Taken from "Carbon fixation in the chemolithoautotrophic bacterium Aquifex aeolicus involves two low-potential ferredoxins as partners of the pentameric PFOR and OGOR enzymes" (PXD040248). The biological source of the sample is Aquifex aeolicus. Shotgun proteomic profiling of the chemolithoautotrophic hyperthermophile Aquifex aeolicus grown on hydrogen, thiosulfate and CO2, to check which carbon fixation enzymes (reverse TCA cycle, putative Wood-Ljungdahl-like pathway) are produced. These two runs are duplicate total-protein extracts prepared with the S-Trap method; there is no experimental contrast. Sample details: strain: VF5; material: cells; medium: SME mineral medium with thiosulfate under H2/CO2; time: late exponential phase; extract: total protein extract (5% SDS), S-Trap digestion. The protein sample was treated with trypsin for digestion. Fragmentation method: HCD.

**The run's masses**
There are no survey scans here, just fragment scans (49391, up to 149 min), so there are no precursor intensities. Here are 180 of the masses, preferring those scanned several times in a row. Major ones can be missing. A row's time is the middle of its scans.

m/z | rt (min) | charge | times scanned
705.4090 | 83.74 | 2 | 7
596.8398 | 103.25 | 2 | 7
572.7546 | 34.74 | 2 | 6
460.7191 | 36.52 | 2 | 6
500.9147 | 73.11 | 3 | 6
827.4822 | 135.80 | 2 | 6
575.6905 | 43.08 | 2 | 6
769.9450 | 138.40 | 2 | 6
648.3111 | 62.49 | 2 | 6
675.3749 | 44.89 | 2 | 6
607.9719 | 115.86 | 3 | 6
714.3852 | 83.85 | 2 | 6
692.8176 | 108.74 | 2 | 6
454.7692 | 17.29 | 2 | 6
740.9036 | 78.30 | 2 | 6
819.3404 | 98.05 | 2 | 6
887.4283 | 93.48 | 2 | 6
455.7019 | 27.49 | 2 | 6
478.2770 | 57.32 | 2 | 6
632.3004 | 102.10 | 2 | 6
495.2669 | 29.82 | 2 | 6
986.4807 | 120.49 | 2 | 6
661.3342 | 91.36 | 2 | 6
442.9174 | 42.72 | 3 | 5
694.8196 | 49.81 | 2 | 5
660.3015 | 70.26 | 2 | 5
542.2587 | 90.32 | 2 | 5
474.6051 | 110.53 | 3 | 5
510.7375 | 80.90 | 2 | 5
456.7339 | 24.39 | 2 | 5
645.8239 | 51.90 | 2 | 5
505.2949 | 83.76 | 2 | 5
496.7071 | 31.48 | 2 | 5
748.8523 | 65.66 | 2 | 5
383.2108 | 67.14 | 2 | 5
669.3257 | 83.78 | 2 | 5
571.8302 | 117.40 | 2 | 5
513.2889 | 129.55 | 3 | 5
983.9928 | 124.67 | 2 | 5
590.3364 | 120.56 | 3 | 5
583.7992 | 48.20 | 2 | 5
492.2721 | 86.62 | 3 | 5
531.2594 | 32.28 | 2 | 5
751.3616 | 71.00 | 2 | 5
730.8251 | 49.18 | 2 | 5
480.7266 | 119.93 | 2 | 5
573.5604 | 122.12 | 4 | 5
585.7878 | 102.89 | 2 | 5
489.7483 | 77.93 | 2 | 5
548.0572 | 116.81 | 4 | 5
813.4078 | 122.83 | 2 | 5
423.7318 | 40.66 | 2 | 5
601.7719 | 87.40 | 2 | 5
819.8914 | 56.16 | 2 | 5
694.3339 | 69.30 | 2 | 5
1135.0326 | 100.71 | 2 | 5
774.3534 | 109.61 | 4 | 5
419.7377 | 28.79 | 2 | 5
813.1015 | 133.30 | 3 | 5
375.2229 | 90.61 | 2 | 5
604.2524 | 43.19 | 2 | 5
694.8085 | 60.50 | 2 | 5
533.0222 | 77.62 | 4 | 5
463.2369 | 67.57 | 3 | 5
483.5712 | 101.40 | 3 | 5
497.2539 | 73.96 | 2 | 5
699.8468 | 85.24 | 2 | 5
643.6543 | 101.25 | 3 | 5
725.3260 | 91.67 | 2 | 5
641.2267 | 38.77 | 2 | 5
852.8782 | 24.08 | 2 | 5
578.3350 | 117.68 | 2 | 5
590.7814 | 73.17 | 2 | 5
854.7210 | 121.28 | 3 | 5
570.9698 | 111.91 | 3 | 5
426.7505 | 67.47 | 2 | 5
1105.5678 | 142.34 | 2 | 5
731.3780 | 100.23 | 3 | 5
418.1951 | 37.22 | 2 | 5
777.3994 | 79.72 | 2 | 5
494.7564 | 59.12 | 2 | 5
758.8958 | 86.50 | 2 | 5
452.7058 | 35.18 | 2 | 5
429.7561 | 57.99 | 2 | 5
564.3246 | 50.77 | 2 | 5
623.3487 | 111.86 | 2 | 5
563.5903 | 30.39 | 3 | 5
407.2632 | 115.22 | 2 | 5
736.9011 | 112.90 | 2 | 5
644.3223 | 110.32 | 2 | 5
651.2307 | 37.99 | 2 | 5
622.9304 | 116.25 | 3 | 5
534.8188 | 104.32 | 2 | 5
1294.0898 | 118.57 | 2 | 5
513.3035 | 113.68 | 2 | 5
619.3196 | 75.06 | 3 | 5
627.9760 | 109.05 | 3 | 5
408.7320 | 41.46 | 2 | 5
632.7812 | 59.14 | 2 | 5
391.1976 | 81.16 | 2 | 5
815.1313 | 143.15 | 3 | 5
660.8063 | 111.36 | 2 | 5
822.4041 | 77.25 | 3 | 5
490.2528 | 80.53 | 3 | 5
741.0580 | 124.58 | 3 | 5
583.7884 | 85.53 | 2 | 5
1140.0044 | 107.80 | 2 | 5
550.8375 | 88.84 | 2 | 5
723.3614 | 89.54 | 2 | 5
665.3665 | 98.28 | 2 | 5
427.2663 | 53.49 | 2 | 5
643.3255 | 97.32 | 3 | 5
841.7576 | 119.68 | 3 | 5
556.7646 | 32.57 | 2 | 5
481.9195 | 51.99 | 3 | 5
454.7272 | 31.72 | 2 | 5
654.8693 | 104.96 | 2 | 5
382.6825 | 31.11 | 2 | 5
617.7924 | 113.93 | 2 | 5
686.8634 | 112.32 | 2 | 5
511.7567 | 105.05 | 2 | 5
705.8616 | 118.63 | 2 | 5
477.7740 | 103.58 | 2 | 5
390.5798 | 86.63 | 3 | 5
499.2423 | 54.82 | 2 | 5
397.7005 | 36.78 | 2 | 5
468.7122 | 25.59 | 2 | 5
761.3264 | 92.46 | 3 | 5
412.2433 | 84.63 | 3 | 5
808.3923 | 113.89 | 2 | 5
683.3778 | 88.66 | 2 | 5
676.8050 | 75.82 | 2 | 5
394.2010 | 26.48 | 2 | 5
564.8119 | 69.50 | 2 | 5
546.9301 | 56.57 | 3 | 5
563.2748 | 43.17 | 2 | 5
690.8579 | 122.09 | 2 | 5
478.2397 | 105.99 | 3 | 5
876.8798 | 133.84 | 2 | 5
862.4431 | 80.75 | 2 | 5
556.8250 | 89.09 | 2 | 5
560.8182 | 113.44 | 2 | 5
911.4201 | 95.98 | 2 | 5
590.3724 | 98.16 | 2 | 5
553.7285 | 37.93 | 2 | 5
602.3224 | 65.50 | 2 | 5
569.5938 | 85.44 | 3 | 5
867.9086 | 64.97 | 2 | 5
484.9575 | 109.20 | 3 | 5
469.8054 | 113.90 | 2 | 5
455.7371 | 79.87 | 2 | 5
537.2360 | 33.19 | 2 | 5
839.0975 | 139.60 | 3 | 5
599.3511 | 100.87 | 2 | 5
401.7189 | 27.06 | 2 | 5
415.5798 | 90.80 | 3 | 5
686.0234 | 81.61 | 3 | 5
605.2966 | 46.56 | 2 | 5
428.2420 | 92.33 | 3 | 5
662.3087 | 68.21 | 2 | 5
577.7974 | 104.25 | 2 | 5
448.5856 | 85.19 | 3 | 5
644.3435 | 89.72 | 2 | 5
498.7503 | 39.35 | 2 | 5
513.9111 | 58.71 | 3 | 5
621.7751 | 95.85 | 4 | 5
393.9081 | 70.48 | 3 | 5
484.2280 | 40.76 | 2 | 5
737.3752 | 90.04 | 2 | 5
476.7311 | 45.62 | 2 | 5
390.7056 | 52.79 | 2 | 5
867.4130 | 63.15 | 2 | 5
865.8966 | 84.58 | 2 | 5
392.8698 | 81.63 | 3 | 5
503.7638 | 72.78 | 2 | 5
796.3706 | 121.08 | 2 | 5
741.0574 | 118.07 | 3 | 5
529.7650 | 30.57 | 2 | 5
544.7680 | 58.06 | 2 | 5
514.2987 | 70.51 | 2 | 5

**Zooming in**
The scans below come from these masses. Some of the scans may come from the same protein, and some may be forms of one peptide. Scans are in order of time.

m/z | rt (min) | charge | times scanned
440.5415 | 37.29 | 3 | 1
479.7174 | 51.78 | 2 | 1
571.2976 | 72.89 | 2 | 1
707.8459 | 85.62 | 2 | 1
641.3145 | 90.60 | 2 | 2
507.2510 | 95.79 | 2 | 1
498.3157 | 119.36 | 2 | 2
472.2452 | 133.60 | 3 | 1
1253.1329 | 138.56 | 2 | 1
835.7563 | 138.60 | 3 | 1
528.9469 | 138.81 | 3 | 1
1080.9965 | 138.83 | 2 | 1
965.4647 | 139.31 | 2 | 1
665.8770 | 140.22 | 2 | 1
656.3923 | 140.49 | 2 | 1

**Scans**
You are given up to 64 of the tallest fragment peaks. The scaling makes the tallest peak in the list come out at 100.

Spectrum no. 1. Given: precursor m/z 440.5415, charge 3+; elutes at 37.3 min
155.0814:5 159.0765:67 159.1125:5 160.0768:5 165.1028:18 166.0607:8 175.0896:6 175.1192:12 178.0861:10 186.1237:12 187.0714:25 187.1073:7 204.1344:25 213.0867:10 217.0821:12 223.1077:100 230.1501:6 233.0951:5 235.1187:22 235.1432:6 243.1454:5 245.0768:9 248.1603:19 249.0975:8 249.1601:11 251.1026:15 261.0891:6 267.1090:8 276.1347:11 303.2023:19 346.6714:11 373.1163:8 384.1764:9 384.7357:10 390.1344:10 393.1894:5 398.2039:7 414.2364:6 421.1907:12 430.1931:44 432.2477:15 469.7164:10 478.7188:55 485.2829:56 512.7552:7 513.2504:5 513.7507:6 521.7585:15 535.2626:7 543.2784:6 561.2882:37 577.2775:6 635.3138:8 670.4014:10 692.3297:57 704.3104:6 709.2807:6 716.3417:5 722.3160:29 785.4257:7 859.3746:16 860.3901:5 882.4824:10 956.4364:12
Fragment assignments:
248.1603,y2 +TK
722.3160,y6
859.3746,y7 +H
430.1931,y7++
956.4364,y8 +P
478.7188,y8++
535.2626,y9++ +I
251.1026,b2 +SY
230.1501,y2-H2O
704.3104,y6-H2O
421.1907,y7-H2O++
469.7164,y8-H2O++
233.0951,b2-H2O
223.1077,a2
709.2807,internal-PHSEEE
Leading candidate: SYIPHSEEETK
Confidence: 99%

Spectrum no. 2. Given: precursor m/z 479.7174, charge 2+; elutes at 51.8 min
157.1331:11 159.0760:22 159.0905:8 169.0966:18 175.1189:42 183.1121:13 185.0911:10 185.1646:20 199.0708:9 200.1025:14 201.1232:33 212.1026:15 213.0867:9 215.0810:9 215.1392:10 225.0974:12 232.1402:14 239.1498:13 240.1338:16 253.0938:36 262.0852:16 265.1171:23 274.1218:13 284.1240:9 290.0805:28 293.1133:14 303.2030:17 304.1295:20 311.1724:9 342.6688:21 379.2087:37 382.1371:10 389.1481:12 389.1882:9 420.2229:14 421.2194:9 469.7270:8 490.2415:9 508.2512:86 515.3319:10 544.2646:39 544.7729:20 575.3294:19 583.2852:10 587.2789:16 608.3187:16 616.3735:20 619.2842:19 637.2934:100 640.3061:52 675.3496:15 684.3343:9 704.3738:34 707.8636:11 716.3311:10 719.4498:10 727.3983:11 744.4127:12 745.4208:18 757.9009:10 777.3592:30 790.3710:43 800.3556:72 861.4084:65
Fragment assignments:
175.1189,y1 +R
232.1402,y2 +G
379.2087,y3 +F
508.2512,y4 +E
637.2934,y5 +E
800.3556,y6 +Y
159.0760,b2 +GT
490.2415,y4-H2O
619.2842,y5-H2O
304.1295,b3-H2O
Leading candidate: GTYEEFGR
Confidence: 99%

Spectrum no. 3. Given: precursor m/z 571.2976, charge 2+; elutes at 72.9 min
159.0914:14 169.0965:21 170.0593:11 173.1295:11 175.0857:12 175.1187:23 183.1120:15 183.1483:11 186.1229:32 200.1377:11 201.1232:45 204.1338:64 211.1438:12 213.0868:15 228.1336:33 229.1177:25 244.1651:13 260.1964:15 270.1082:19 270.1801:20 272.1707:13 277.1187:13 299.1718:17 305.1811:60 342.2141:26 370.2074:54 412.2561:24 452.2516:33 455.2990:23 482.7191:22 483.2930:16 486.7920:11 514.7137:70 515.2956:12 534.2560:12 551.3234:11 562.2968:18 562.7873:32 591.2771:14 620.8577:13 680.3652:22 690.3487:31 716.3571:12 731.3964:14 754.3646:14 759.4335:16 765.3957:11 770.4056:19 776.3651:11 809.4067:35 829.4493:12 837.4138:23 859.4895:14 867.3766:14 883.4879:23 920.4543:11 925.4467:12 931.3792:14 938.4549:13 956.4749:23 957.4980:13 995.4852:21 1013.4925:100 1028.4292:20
Fragment assignments:
204.1338,y2 +GK
305.1811,y3 +T
452.2516,y4 +F
551.3234,y5 +V
680.3652,y6 +E
809.4067,y7 +E
956.4749,y8 +F
1013.4925,y9 +G
186.1229,b2 +KG
591.2771,b5 +FEE
690.3487,b6 +V
837.4138,b7 +F
938.4549,b8 +T
995.4852,b9 +G
169.0965,b2-NH3
920.4543,b8-H2O
562.2968,precursor-H2O++
562.7873,precursor-NH3++
Leading candidate: KGFEEVFTGK
Confidence: 99%

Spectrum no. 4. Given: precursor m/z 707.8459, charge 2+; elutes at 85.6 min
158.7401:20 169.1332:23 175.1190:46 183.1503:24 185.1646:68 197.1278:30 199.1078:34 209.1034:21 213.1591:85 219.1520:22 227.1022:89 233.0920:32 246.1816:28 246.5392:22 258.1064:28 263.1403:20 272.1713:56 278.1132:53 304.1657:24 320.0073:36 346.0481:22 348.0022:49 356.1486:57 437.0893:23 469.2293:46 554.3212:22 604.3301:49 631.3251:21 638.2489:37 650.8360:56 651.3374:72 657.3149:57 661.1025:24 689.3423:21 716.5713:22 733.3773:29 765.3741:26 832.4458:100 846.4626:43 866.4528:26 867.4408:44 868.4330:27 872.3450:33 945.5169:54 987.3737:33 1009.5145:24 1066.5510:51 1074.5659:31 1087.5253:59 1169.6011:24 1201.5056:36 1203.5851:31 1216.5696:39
Fragment assignments: none made
Leading candidate: no peptide assigned

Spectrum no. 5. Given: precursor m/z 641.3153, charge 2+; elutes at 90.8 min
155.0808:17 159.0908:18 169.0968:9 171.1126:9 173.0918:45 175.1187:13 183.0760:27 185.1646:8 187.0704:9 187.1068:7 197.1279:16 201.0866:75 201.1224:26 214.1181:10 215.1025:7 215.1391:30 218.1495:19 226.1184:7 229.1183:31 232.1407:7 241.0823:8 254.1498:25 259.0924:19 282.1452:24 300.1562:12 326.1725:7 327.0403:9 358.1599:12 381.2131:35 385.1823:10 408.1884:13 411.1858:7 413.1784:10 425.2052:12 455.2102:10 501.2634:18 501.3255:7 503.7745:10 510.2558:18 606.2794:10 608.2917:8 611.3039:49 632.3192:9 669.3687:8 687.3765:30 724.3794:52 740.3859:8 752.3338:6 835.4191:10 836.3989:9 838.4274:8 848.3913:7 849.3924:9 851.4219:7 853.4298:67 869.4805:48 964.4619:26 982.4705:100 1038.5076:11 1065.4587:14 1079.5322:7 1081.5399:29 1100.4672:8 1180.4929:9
Fragment assignments:
218.1495,y2 +AK
381.2131,y3 +Y
510.2558,y4 +E
611.3039,y5 +T
853.4298,y7 +EL
982.4705,y8 +E
1081.5399,y9 +V
201.0866,b2 +EA
300.1562,b3 +V
201.1224,y2-NH3
835.4191,y7-H2O
836.3989,y7-NH3
964.4619,y8-H2O
183.0760,b2-H2O
282.1452,b3-H2O
411.1858,b4-H2O
173.0918,a2
171.1126,internal-AV
197.1279,internal-LT-H2O
215.1391,internal-LT
229.1183,internal-VE
241.0823,internal-EE-H2O
259.0924,internal-EE
358.1599,internal-VEE
Leading candidate: EAVEELTEYAK
Confidence: 99%

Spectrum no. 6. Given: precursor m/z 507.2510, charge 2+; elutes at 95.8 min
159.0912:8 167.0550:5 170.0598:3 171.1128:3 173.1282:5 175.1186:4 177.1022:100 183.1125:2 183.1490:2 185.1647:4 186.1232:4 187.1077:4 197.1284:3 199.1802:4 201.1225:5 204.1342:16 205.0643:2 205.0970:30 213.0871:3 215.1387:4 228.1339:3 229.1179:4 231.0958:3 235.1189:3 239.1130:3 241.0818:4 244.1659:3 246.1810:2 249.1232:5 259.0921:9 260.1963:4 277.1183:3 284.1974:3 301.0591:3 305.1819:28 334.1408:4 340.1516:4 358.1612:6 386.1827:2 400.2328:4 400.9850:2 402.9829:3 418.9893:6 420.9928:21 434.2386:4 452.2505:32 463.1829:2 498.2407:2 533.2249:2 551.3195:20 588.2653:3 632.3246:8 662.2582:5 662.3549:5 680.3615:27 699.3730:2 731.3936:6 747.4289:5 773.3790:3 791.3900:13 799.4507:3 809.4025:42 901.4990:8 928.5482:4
Compared with scan 3, the neutral mass is about 128.09 Da lighter. The peaks in common include scan 3's y2, y3, y4, y5, y6 and y7. Moved by the same mass: that scan's b5 to 463.1829 (b4 here).
Fragment assignments:
204.1342,y2 +GK
305.1819,y3 +T
452.2505,y4 +F
551.3195,y5 +V
680.3615,y6 +E
809.4025,y7 +E
205.0970,b2 +GF
334.1408,b3 +E
463.1829,b4 +E
186.1232,y2-H2O
187.1077,y2-NH3
434.2386,y4-H2O
662.3549,y6-H2O
791.3900,y7-H2O
177.1022,a2
498.2407,precursor-H2O++
201.1225,internal-EV-CO
229.1179,internal-EV
231.0958,internal-EE-CO
241.0818,internal-EE-H2O
249.1232,internal-FT
259.0921,internal-EE
277.1183,internal-FE
340.1516,internal-EEV-H2O
358.1612,internal-EEV
Leading candidate: GFEEVFTGK
Confidence: 99%

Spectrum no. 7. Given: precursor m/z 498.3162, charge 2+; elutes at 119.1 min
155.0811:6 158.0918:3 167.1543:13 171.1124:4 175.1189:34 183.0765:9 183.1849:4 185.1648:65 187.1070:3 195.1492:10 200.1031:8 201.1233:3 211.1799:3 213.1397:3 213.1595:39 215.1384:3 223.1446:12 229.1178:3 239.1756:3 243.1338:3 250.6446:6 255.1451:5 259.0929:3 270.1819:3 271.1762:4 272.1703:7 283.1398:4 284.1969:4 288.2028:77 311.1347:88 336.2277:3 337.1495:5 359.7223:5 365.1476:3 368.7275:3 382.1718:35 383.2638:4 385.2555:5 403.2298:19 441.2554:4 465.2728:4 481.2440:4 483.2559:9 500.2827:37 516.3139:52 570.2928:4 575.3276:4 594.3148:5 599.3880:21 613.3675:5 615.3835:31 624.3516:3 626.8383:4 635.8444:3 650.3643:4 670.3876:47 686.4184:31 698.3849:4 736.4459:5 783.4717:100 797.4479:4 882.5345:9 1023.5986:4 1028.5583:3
Fragment assignments:
175.1189,y1 +R
403.2298,y3 +LD
500.2827,y4 +P
250.6446,y4++
613.3675,y5 +L
670.3876,y6 +G
783.4717,y7 +L
882.5345,y8 +V
213.1595,b2 +IV
383.2638,b4 +LG
158.0918,y1-NH3
483.2559,y4-NH3
195.1492,b2-H2O
185.1648,a2
171.1124,internal-LG
201.1233,internal-LD-CO
229.1178,internal-LD
270.1819,internal-VLG
284.1969,internal-LGL
Leading candidate: IVLGLPLDR
Confidence: 90%
Runners-up: IVLGLPDLR (prob. 5%)
The peaks leave doubt about the order of one residue pair.

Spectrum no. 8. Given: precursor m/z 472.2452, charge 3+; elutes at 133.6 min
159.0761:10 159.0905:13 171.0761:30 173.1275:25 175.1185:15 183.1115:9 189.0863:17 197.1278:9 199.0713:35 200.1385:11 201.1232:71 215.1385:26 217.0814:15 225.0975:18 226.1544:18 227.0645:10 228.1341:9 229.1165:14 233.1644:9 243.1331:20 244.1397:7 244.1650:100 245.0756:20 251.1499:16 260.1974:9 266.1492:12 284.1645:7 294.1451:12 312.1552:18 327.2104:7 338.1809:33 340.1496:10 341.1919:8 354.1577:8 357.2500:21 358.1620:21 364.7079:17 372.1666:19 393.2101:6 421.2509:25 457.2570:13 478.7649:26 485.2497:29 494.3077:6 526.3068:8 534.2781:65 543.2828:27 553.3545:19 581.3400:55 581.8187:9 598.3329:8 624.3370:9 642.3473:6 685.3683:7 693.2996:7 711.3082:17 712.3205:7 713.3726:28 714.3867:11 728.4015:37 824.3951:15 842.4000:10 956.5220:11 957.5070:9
Fragment assignments:
244.1650,y2 +PK
357.2500,y3 +I
494.3077,y4 +H
581.3400,y5 +S
728.4015,y6 +F
364.7079,y6++
421.2509,y7++ +L
956.5220,y8 +D
478.7649,y8++
543.2828,y9++ +E
217.0814,b2 +ES
226.1544,y2-H2O
534.2781,y9-H2O++
199.0713,b2-H2O
312.1552,b3-H2O
189.0863,a2
338.1809,internal-SHI
340.1496,internal-LED-H2O
354.1577,internal-FSH-H2O
358.1620,internal-LED
372.1666,internal-FSH
485.2497,internal-LFSH
Leading candidate: ESLEDLFSHIPK
Confidence: 99%

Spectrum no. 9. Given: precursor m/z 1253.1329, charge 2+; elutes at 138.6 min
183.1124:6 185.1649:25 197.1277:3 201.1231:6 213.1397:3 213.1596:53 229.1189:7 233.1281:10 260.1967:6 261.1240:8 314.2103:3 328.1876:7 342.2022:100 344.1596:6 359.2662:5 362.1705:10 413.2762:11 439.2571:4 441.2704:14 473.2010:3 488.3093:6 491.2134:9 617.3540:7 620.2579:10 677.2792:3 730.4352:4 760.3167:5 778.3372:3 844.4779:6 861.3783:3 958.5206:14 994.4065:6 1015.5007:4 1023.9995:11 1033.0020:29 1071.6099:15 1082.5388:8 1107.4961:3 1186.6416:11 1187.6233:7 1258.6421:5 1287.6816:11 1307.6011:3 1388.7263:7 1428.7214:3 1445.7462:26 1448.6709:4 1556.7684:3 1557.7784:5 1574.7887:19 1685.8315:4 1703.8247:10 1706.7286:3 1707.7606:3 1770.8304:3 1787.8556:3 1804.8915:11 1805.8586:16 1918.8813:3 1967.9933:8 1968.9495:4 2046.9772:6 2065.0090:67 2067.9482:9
Fragment assignments:
260.1967,y2 +LK
359.2662,y3 +V
488.3093,y4 +E
617.3540,y5 +E
730.4352,y6 +L
844.4779,y7 +N
958.5206,y8 +N
1071.6099,y9 +L
1186.6416,y10 +D
1287.6816,y11 +T
1388.7263,y12 +T
1445.7462,y13 +G
1574.7887,y14 +E
1703.8247,y15 +E
1804.8915,y16 +T
2065.0090,y18 +PY
1033.0020,y18++
1082.5388,y19++ +V
213.1596,b2 +IV
342.2022,b3 +E
441.2704,b4 +V
1428.7214,y13-NH3
1556.7684,y14-H2O
1557.7784,y14-NH3
1685.8315,y15-H2O
1787.8556,y16-NH3
2046.9772,y18-H2O
1023.9995,y18-H2O++
185.1649,a2
314.2103,a3
413.2762,a4
197.1277,internal-VP
201.1231,internal-VE-CO
229.1189,internal-VE
233.1281,internal-PY-CO
261.1240,internal-PY
328.1876,internal-VEV
344.1596,internal-PYT-H2O
362.1705,internal-PYT
491.2134,internal-PYTE
620.2579,internal-PYTEE
677.2792,internal-PYTEEG
Leading candidate: IVEVPYTEEGTTDLNNLEEVLK
Confidence: 99%

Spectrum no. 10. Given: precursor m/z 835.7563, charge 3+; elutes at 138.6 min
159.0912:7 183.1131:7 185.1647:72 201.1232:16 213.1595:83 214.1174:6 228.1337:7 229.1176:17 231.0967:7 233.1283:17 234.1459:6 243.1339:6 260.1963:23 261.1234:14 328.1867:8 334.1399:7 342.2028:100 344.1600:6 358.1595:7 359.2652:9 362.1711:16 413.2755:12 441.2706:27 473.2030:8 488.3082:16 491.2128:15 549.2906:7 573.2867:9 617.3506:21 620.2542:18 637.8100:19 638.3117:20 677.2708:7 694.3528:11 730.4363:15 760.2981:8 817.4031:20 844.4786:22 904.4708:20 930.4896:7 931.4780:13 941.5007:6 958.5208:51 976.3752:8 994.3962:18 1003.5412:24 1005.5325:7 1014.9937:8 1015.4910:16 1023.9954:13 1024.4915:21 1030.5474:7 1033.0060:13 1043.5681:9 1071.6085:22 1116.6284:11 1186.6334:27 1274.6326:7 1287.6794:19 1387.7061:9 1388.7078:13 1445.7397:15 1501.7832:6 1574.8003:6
The same neutral mass as scan 9, at another charge and at about the same time. Recurring here: scan 9's y7, y8, y9, y10, y11, y13, y14 and y18++.
Fragment assignments:
260.1963,y2 +LK
359.2652,y3 +V
488.3082,y4 +E
617.3506,y5 +E
730.4363,y6 +L
844.4786,y7 +N
958.5208,y8 +N
1071.6085,y9 +L
1186.6334,y10 +D
1287.6794,y11 +T
1445.7397,y13 +GT
1574.8003,y14 +E
1033.0060,y18++
213.1595,b2 +IV
342.2028,b3 +E
441.2706,b4 +V
931.4780,b8
941.5007,y8-NH3
1023.9954,y18-H2O++
1024.4915,y18-NH3++
185.1647,a2
413.2755,a4
201.1232,internal-VE-CO
228.1337,internal-LN
229.1176,internal-VE
231.0967,internal-TE
233.1283,internal-PY-CO
243.1339,internal-LE
261.1234,internal-PY
328.1867,internal-VEV
344.1600,internal-PYT-H2O
358.1595,internal-EEV
362.1711,internal-PYT
491.2128,internal-PYTE
620.2542,internal-PYTEE
Leading candidate: IVEVPYTEEGTTDLNNLEEVLK
Confidence: 99%

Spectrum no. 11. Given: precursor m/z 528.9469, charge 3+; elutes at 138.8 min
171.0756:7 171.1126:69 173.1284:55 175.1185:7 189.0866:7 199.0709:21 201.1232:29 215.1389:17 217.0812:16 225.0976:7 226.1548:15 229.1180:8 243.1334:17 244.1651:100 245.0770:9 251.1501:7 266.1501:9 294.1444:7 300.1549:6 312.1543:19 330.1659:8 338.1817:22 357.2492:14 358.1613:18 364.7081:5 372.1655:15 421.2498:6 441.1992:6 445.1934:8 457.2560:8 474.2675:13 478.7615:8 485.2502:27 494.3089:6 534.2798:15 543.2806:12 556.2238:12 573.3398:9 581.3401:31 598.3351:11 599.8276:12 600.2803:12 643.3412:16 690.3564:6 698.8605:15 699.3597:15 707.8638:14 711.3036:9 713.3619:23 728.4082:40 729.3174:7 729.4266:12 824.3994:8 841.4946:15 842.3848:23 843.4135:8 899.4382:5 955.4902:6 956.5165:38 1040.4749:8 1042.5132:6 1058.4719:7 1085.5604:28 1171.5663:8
Relative to scan 8, the neutral mass is about 170.11 Da heavier. Recurring here: that scan's y4, y5, y6, y6++, y7++, y8, y8++ and y9++.
Fragment assignments:
244.1651,y2 +PK
357.2492,y3 +I
494.3089,y4 +H
581.3401,y5 +S
728.4082,y6 +F
364.7081,y6++
841.4946,y7 +L
421.2498,y7++
956.5165,y8 +D
478.7615,y8++
1085.5604,y9 +E
543.2806,y9++
599.8276,y10++ +L
643.3412,y11++ +S
707.8638,y12++ +E
171.1126,b2 +GL
300.1549,b3 +E
226.1548,y2-H2O
534.2798,y9-H2O++
698.8605,y12-H2O++
173.1284,internal-SL-CO
189.0866,internal-ES-CO
199.0709,internal-ES-H2O
201.1232,internal-SL
215.1389,internal-LE-CO
217.0812,internal-ES
225.0976,internal-SH
229.1180,internal-DL
243.1334,internal-LE
245.0770,internal-ED
251.1501,internal-HI
312.1543,internal-LES-H2O
330.1659,internal-LES
338.1817,internal-SHI
358.1613,internal-LED
372.1655,internal-FSH
445.1934,internal-SLED
485.2502,internal-LFSH
699.3597,y12-H2O++ M+1
Leading candidate: GLESLEDLFSHIPK
Confidence: 99%

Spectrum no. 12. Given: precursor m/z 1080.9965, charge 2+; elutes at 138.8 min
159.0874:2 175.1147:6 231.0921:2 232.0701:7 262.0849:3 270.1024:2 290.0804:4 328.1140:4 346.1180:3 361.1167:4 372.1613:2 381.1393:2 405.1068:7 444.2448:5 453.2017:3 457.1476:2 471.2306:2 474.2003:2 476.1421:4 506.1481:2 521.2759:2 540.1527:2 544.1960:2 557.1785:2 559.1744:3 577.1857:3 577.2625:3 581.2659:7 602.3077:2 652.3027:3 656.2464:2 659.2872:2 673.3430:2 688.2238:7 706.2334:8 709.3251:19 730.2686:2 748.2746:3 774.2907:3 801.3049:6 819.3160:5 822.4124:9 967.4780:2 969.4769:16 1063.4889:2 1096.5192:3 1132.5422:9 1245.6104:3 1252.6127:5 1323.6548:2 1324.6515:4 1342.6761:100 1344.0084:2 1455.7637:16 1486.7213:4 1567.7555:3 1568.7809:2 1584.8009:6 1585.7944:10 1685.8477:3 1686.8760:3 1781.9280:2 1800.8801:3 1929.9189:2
Fragment assignments:
581.2659,y5
652.3027,y6 +A
709.3251,y7 +G
822.4124,y8 +I
969.4769,y9 +F
1132.5422,y10 +Y
1342.6761,y12 +PL
1455.7637,y13 +L
1584.8009,y14 +E
1685.8477,y15 +T
1800.8801,y16 +D
1929.9189,y17 +E
361.1167,b3 +AC(+57.02)E
476.1421,b4 +D
577.1857,b5 +T
706.2334,b6 +E
819.3160,b7 +L
559.1744,b5-H2O
688.2238,b6-H2O
801.3049,b7-H2O
262.0849,internal-C(+57.02)E-CO
290.0804,internal-C(+57.02)E
405.1068,internal-C(+57.02)ED
521.2759,internal-PLYF
1585.7944,y14 M+1
Leading candidate: AC(+57.02)EDTELPLYFIGAGAYDR
Confidence: 99%

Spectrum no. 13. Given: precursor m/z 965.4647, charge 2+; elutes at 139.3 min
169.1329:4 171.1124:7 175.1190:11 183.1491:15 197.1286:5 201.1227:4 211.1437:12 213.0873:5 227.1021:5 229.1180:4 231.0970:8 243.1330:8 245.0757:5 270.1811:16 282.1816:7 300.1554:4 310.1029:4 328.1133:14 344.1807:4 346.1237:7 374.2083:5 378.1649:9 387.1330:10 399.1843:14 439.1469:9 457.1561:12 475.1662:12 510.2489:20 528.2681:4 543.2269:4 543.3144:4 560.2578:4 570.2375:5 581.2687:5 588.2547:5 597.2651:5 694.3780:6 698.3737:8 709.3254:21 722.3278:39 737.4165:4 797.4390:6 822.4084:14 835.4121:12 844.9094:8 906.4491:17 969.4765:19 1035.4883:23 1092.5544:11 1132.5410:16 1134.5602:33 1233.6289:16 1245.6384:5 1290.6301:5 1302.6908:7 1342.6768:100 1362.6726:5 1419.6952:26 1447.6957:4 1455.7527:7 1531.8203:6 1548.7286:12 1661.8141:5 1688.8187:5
Relative to scan 12, the neutral mass is about 231.06 Da lighter. Shared peaks include scan 12's y5, y7, y8, y9, y10, y12 and y13. Shifted by that mass: that scan's b4 to 245.0757 (b2 here), b5 to 346.1237 (b3 here), b6 to 475.1662 (b4 here), b7 to 588.2547 (b5 here).
Fragment assignments:
175.1190,y1 +R
581.2687,y5
709.3254,y7 +GA
822.4084,y8 +I
969.4765,y9 +F
1132.5410,y10 +Y
1342.6768,y12 +PL
1455.7527,y13 +L
245.0757,b2 +ED
346.1237,b3 +T
475.1662,b4 +E
588.2547,b5 +L
328.1133,b3-H2O
457.1561,b4-H2O
570.2375,b5-H2O
560.2578,a5
344.1807,internal-TEL
374.2083,internal-PLY
Leading candidate: EDTELPLYFIGAGAYDR
Confidence: 99%

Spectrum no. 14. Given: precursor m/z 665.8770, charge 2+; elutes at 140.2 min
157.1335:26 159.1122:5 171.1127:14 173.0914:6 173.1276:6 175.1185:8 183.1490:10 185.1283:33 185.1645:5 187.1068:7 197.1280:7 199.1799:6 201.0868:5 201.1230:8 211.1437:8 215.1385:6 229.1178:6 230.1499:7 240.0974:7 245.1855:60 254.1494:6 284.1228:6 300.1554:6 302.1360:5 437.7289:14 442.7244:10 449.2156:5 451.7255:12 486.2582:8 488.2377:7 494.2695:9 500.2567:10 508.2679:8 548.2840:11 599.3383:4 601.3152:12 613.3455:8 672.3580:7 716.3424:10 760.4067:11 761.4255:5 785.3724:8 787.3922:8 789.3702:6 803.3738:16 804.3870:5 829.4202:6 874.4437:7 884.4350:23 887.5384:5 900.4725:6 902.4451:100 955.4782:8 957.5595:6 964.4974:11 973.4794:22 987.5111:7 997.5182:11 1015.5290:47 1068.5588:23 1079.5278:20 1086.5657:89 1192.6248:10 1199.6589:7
Fragment assignments:
245.1855,y2 +LL
230.1499,b2 +TK
488.2377,b4 +EE
601.3152,b5 +I
716.3424,b6 +D
803.3738,b7 +S
902.4451,b8 +V
451.7255,b8++
1015.5290,b9 +L
508.2679,b9++
1086.5657,b10 +A
1199.6589,b11 +L
785.3724,b7-H2O
884.4350,b8-H2O
442.7244,b8-H2O++
997.5182,b9-H2O
1068.5588,b10-H2O
157.1335,internal-LA-CO
159.1122,internal-SV-CO
185.1283,internal-LA
187.1068,internal-SV
201.1230,internal-ID-CO
229.1178,internal-ID
284.1228,internal-DSV-H2O
302.1360,internal-DSV
Leading candidate: TKEEIDSVLALL
Confidence: 99%

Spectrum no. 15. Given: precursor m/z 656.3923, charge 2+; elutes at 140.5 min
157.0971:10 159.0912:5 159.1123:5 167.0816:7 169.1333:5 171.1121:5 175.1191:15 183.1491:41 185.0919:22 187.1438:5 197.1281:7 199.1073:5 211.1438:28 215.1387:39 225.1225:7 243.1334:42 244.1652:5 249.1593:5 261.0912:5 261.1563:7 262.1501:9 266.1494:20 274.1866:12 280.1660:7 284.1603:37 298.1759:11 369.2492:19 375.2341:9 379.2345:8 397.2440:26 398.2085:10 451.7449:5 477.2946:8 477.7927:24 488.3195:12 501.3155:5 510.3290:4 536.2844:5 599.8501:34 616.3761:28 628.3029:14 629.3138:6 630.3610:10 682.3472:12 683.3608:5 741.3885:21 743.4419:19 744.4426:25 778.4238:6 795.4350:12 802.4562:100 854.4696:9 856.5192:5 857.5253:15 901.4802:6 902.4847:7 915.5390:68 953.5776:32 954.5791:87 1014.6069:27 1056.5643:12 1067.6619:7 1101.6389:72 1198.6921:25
Fragment assignments:
175.1191,y1 +R
262.1501,y2 +S
375.2341,y3 +L
488.3195,y4 +I
616.3761,y5 +Q
802.4562,y6 +W
915.5390,y7 +I
1014.6069,y8 +V
1101.6389,y9 +S
1198.6921,y10 +P
599.8501,y10++
211.1438,b2 +IP
298.1759,b3 +S
397.2440,b4 +V
510.3290,b5 +I
280.1660,b3-H2O
379.2345,b4-H2O
183.1491,a2
369.2492,a4
157.0971,internal-PS-CO
167.0816,internal-PS-H2O
185.0919,internal-PS
266.1494,internal-PSV-H2O
284.1603,internal-PSV
159.0912,immonium W
Leading candidate: IPSVIWQILSR
Confidence: 99%

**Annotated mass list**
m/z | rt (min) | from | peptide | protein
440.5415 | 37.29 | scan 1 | SYIPHSEEETK | gcvPA
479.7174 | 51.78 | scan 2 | GTYEEFGR | udh
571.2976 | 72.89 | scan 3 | KGFEEVFTGK | gcvPA
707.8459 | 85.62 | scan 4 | unknown | -
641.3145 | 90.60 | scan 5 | EAVEELTEYAK | udh
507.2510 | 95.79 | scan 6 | GFEEVFTGK | gcvPA
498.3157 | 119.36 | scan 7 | IVLGLPLDR | gcvPA
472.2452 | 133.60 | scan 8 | ESLEDLFSHIPK | gcvPA
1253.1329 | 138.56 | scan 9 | IVEVPYTEEGTTDLNNLEEVLK | gcvPA
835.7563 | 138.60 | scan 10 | IVEVPYTEEGTTDLNNLEEVLK | gcvPA
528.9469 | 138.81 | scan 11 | GLESLEDLFSHIPK | gcvPA
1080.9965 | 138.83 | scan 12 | AC(+57.02)EDTELPLYFIGAGAYDR | gcvPA
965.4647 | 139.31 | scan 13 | EDTELPLYFIGAGAYDR | gcvPA
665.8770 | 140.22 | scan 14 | TKEEIDSVLALL | gcvPA
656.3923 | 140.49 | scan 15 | IPSVIWQILSR | gcvPA

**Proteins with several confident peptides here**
- Scans 1, 3, 6, 7, 8, 9, 10, 11, 12, 13, 14 and 15: 11 peptides of Probable glycine dehydrogenase (decarboxylating) subunit 1 (gcvPA, O67193). These scans cover residues 2-12, 19-32, 57-75, 77-87, 178-199, 369-378, 402-410 and 428-439 of its 439 residues.
- Scans 2 and 5: 2 peptides of Dehydrogenase (udh, O67126). These scans cover residues 44-54 and 79-86 of its 254 residues.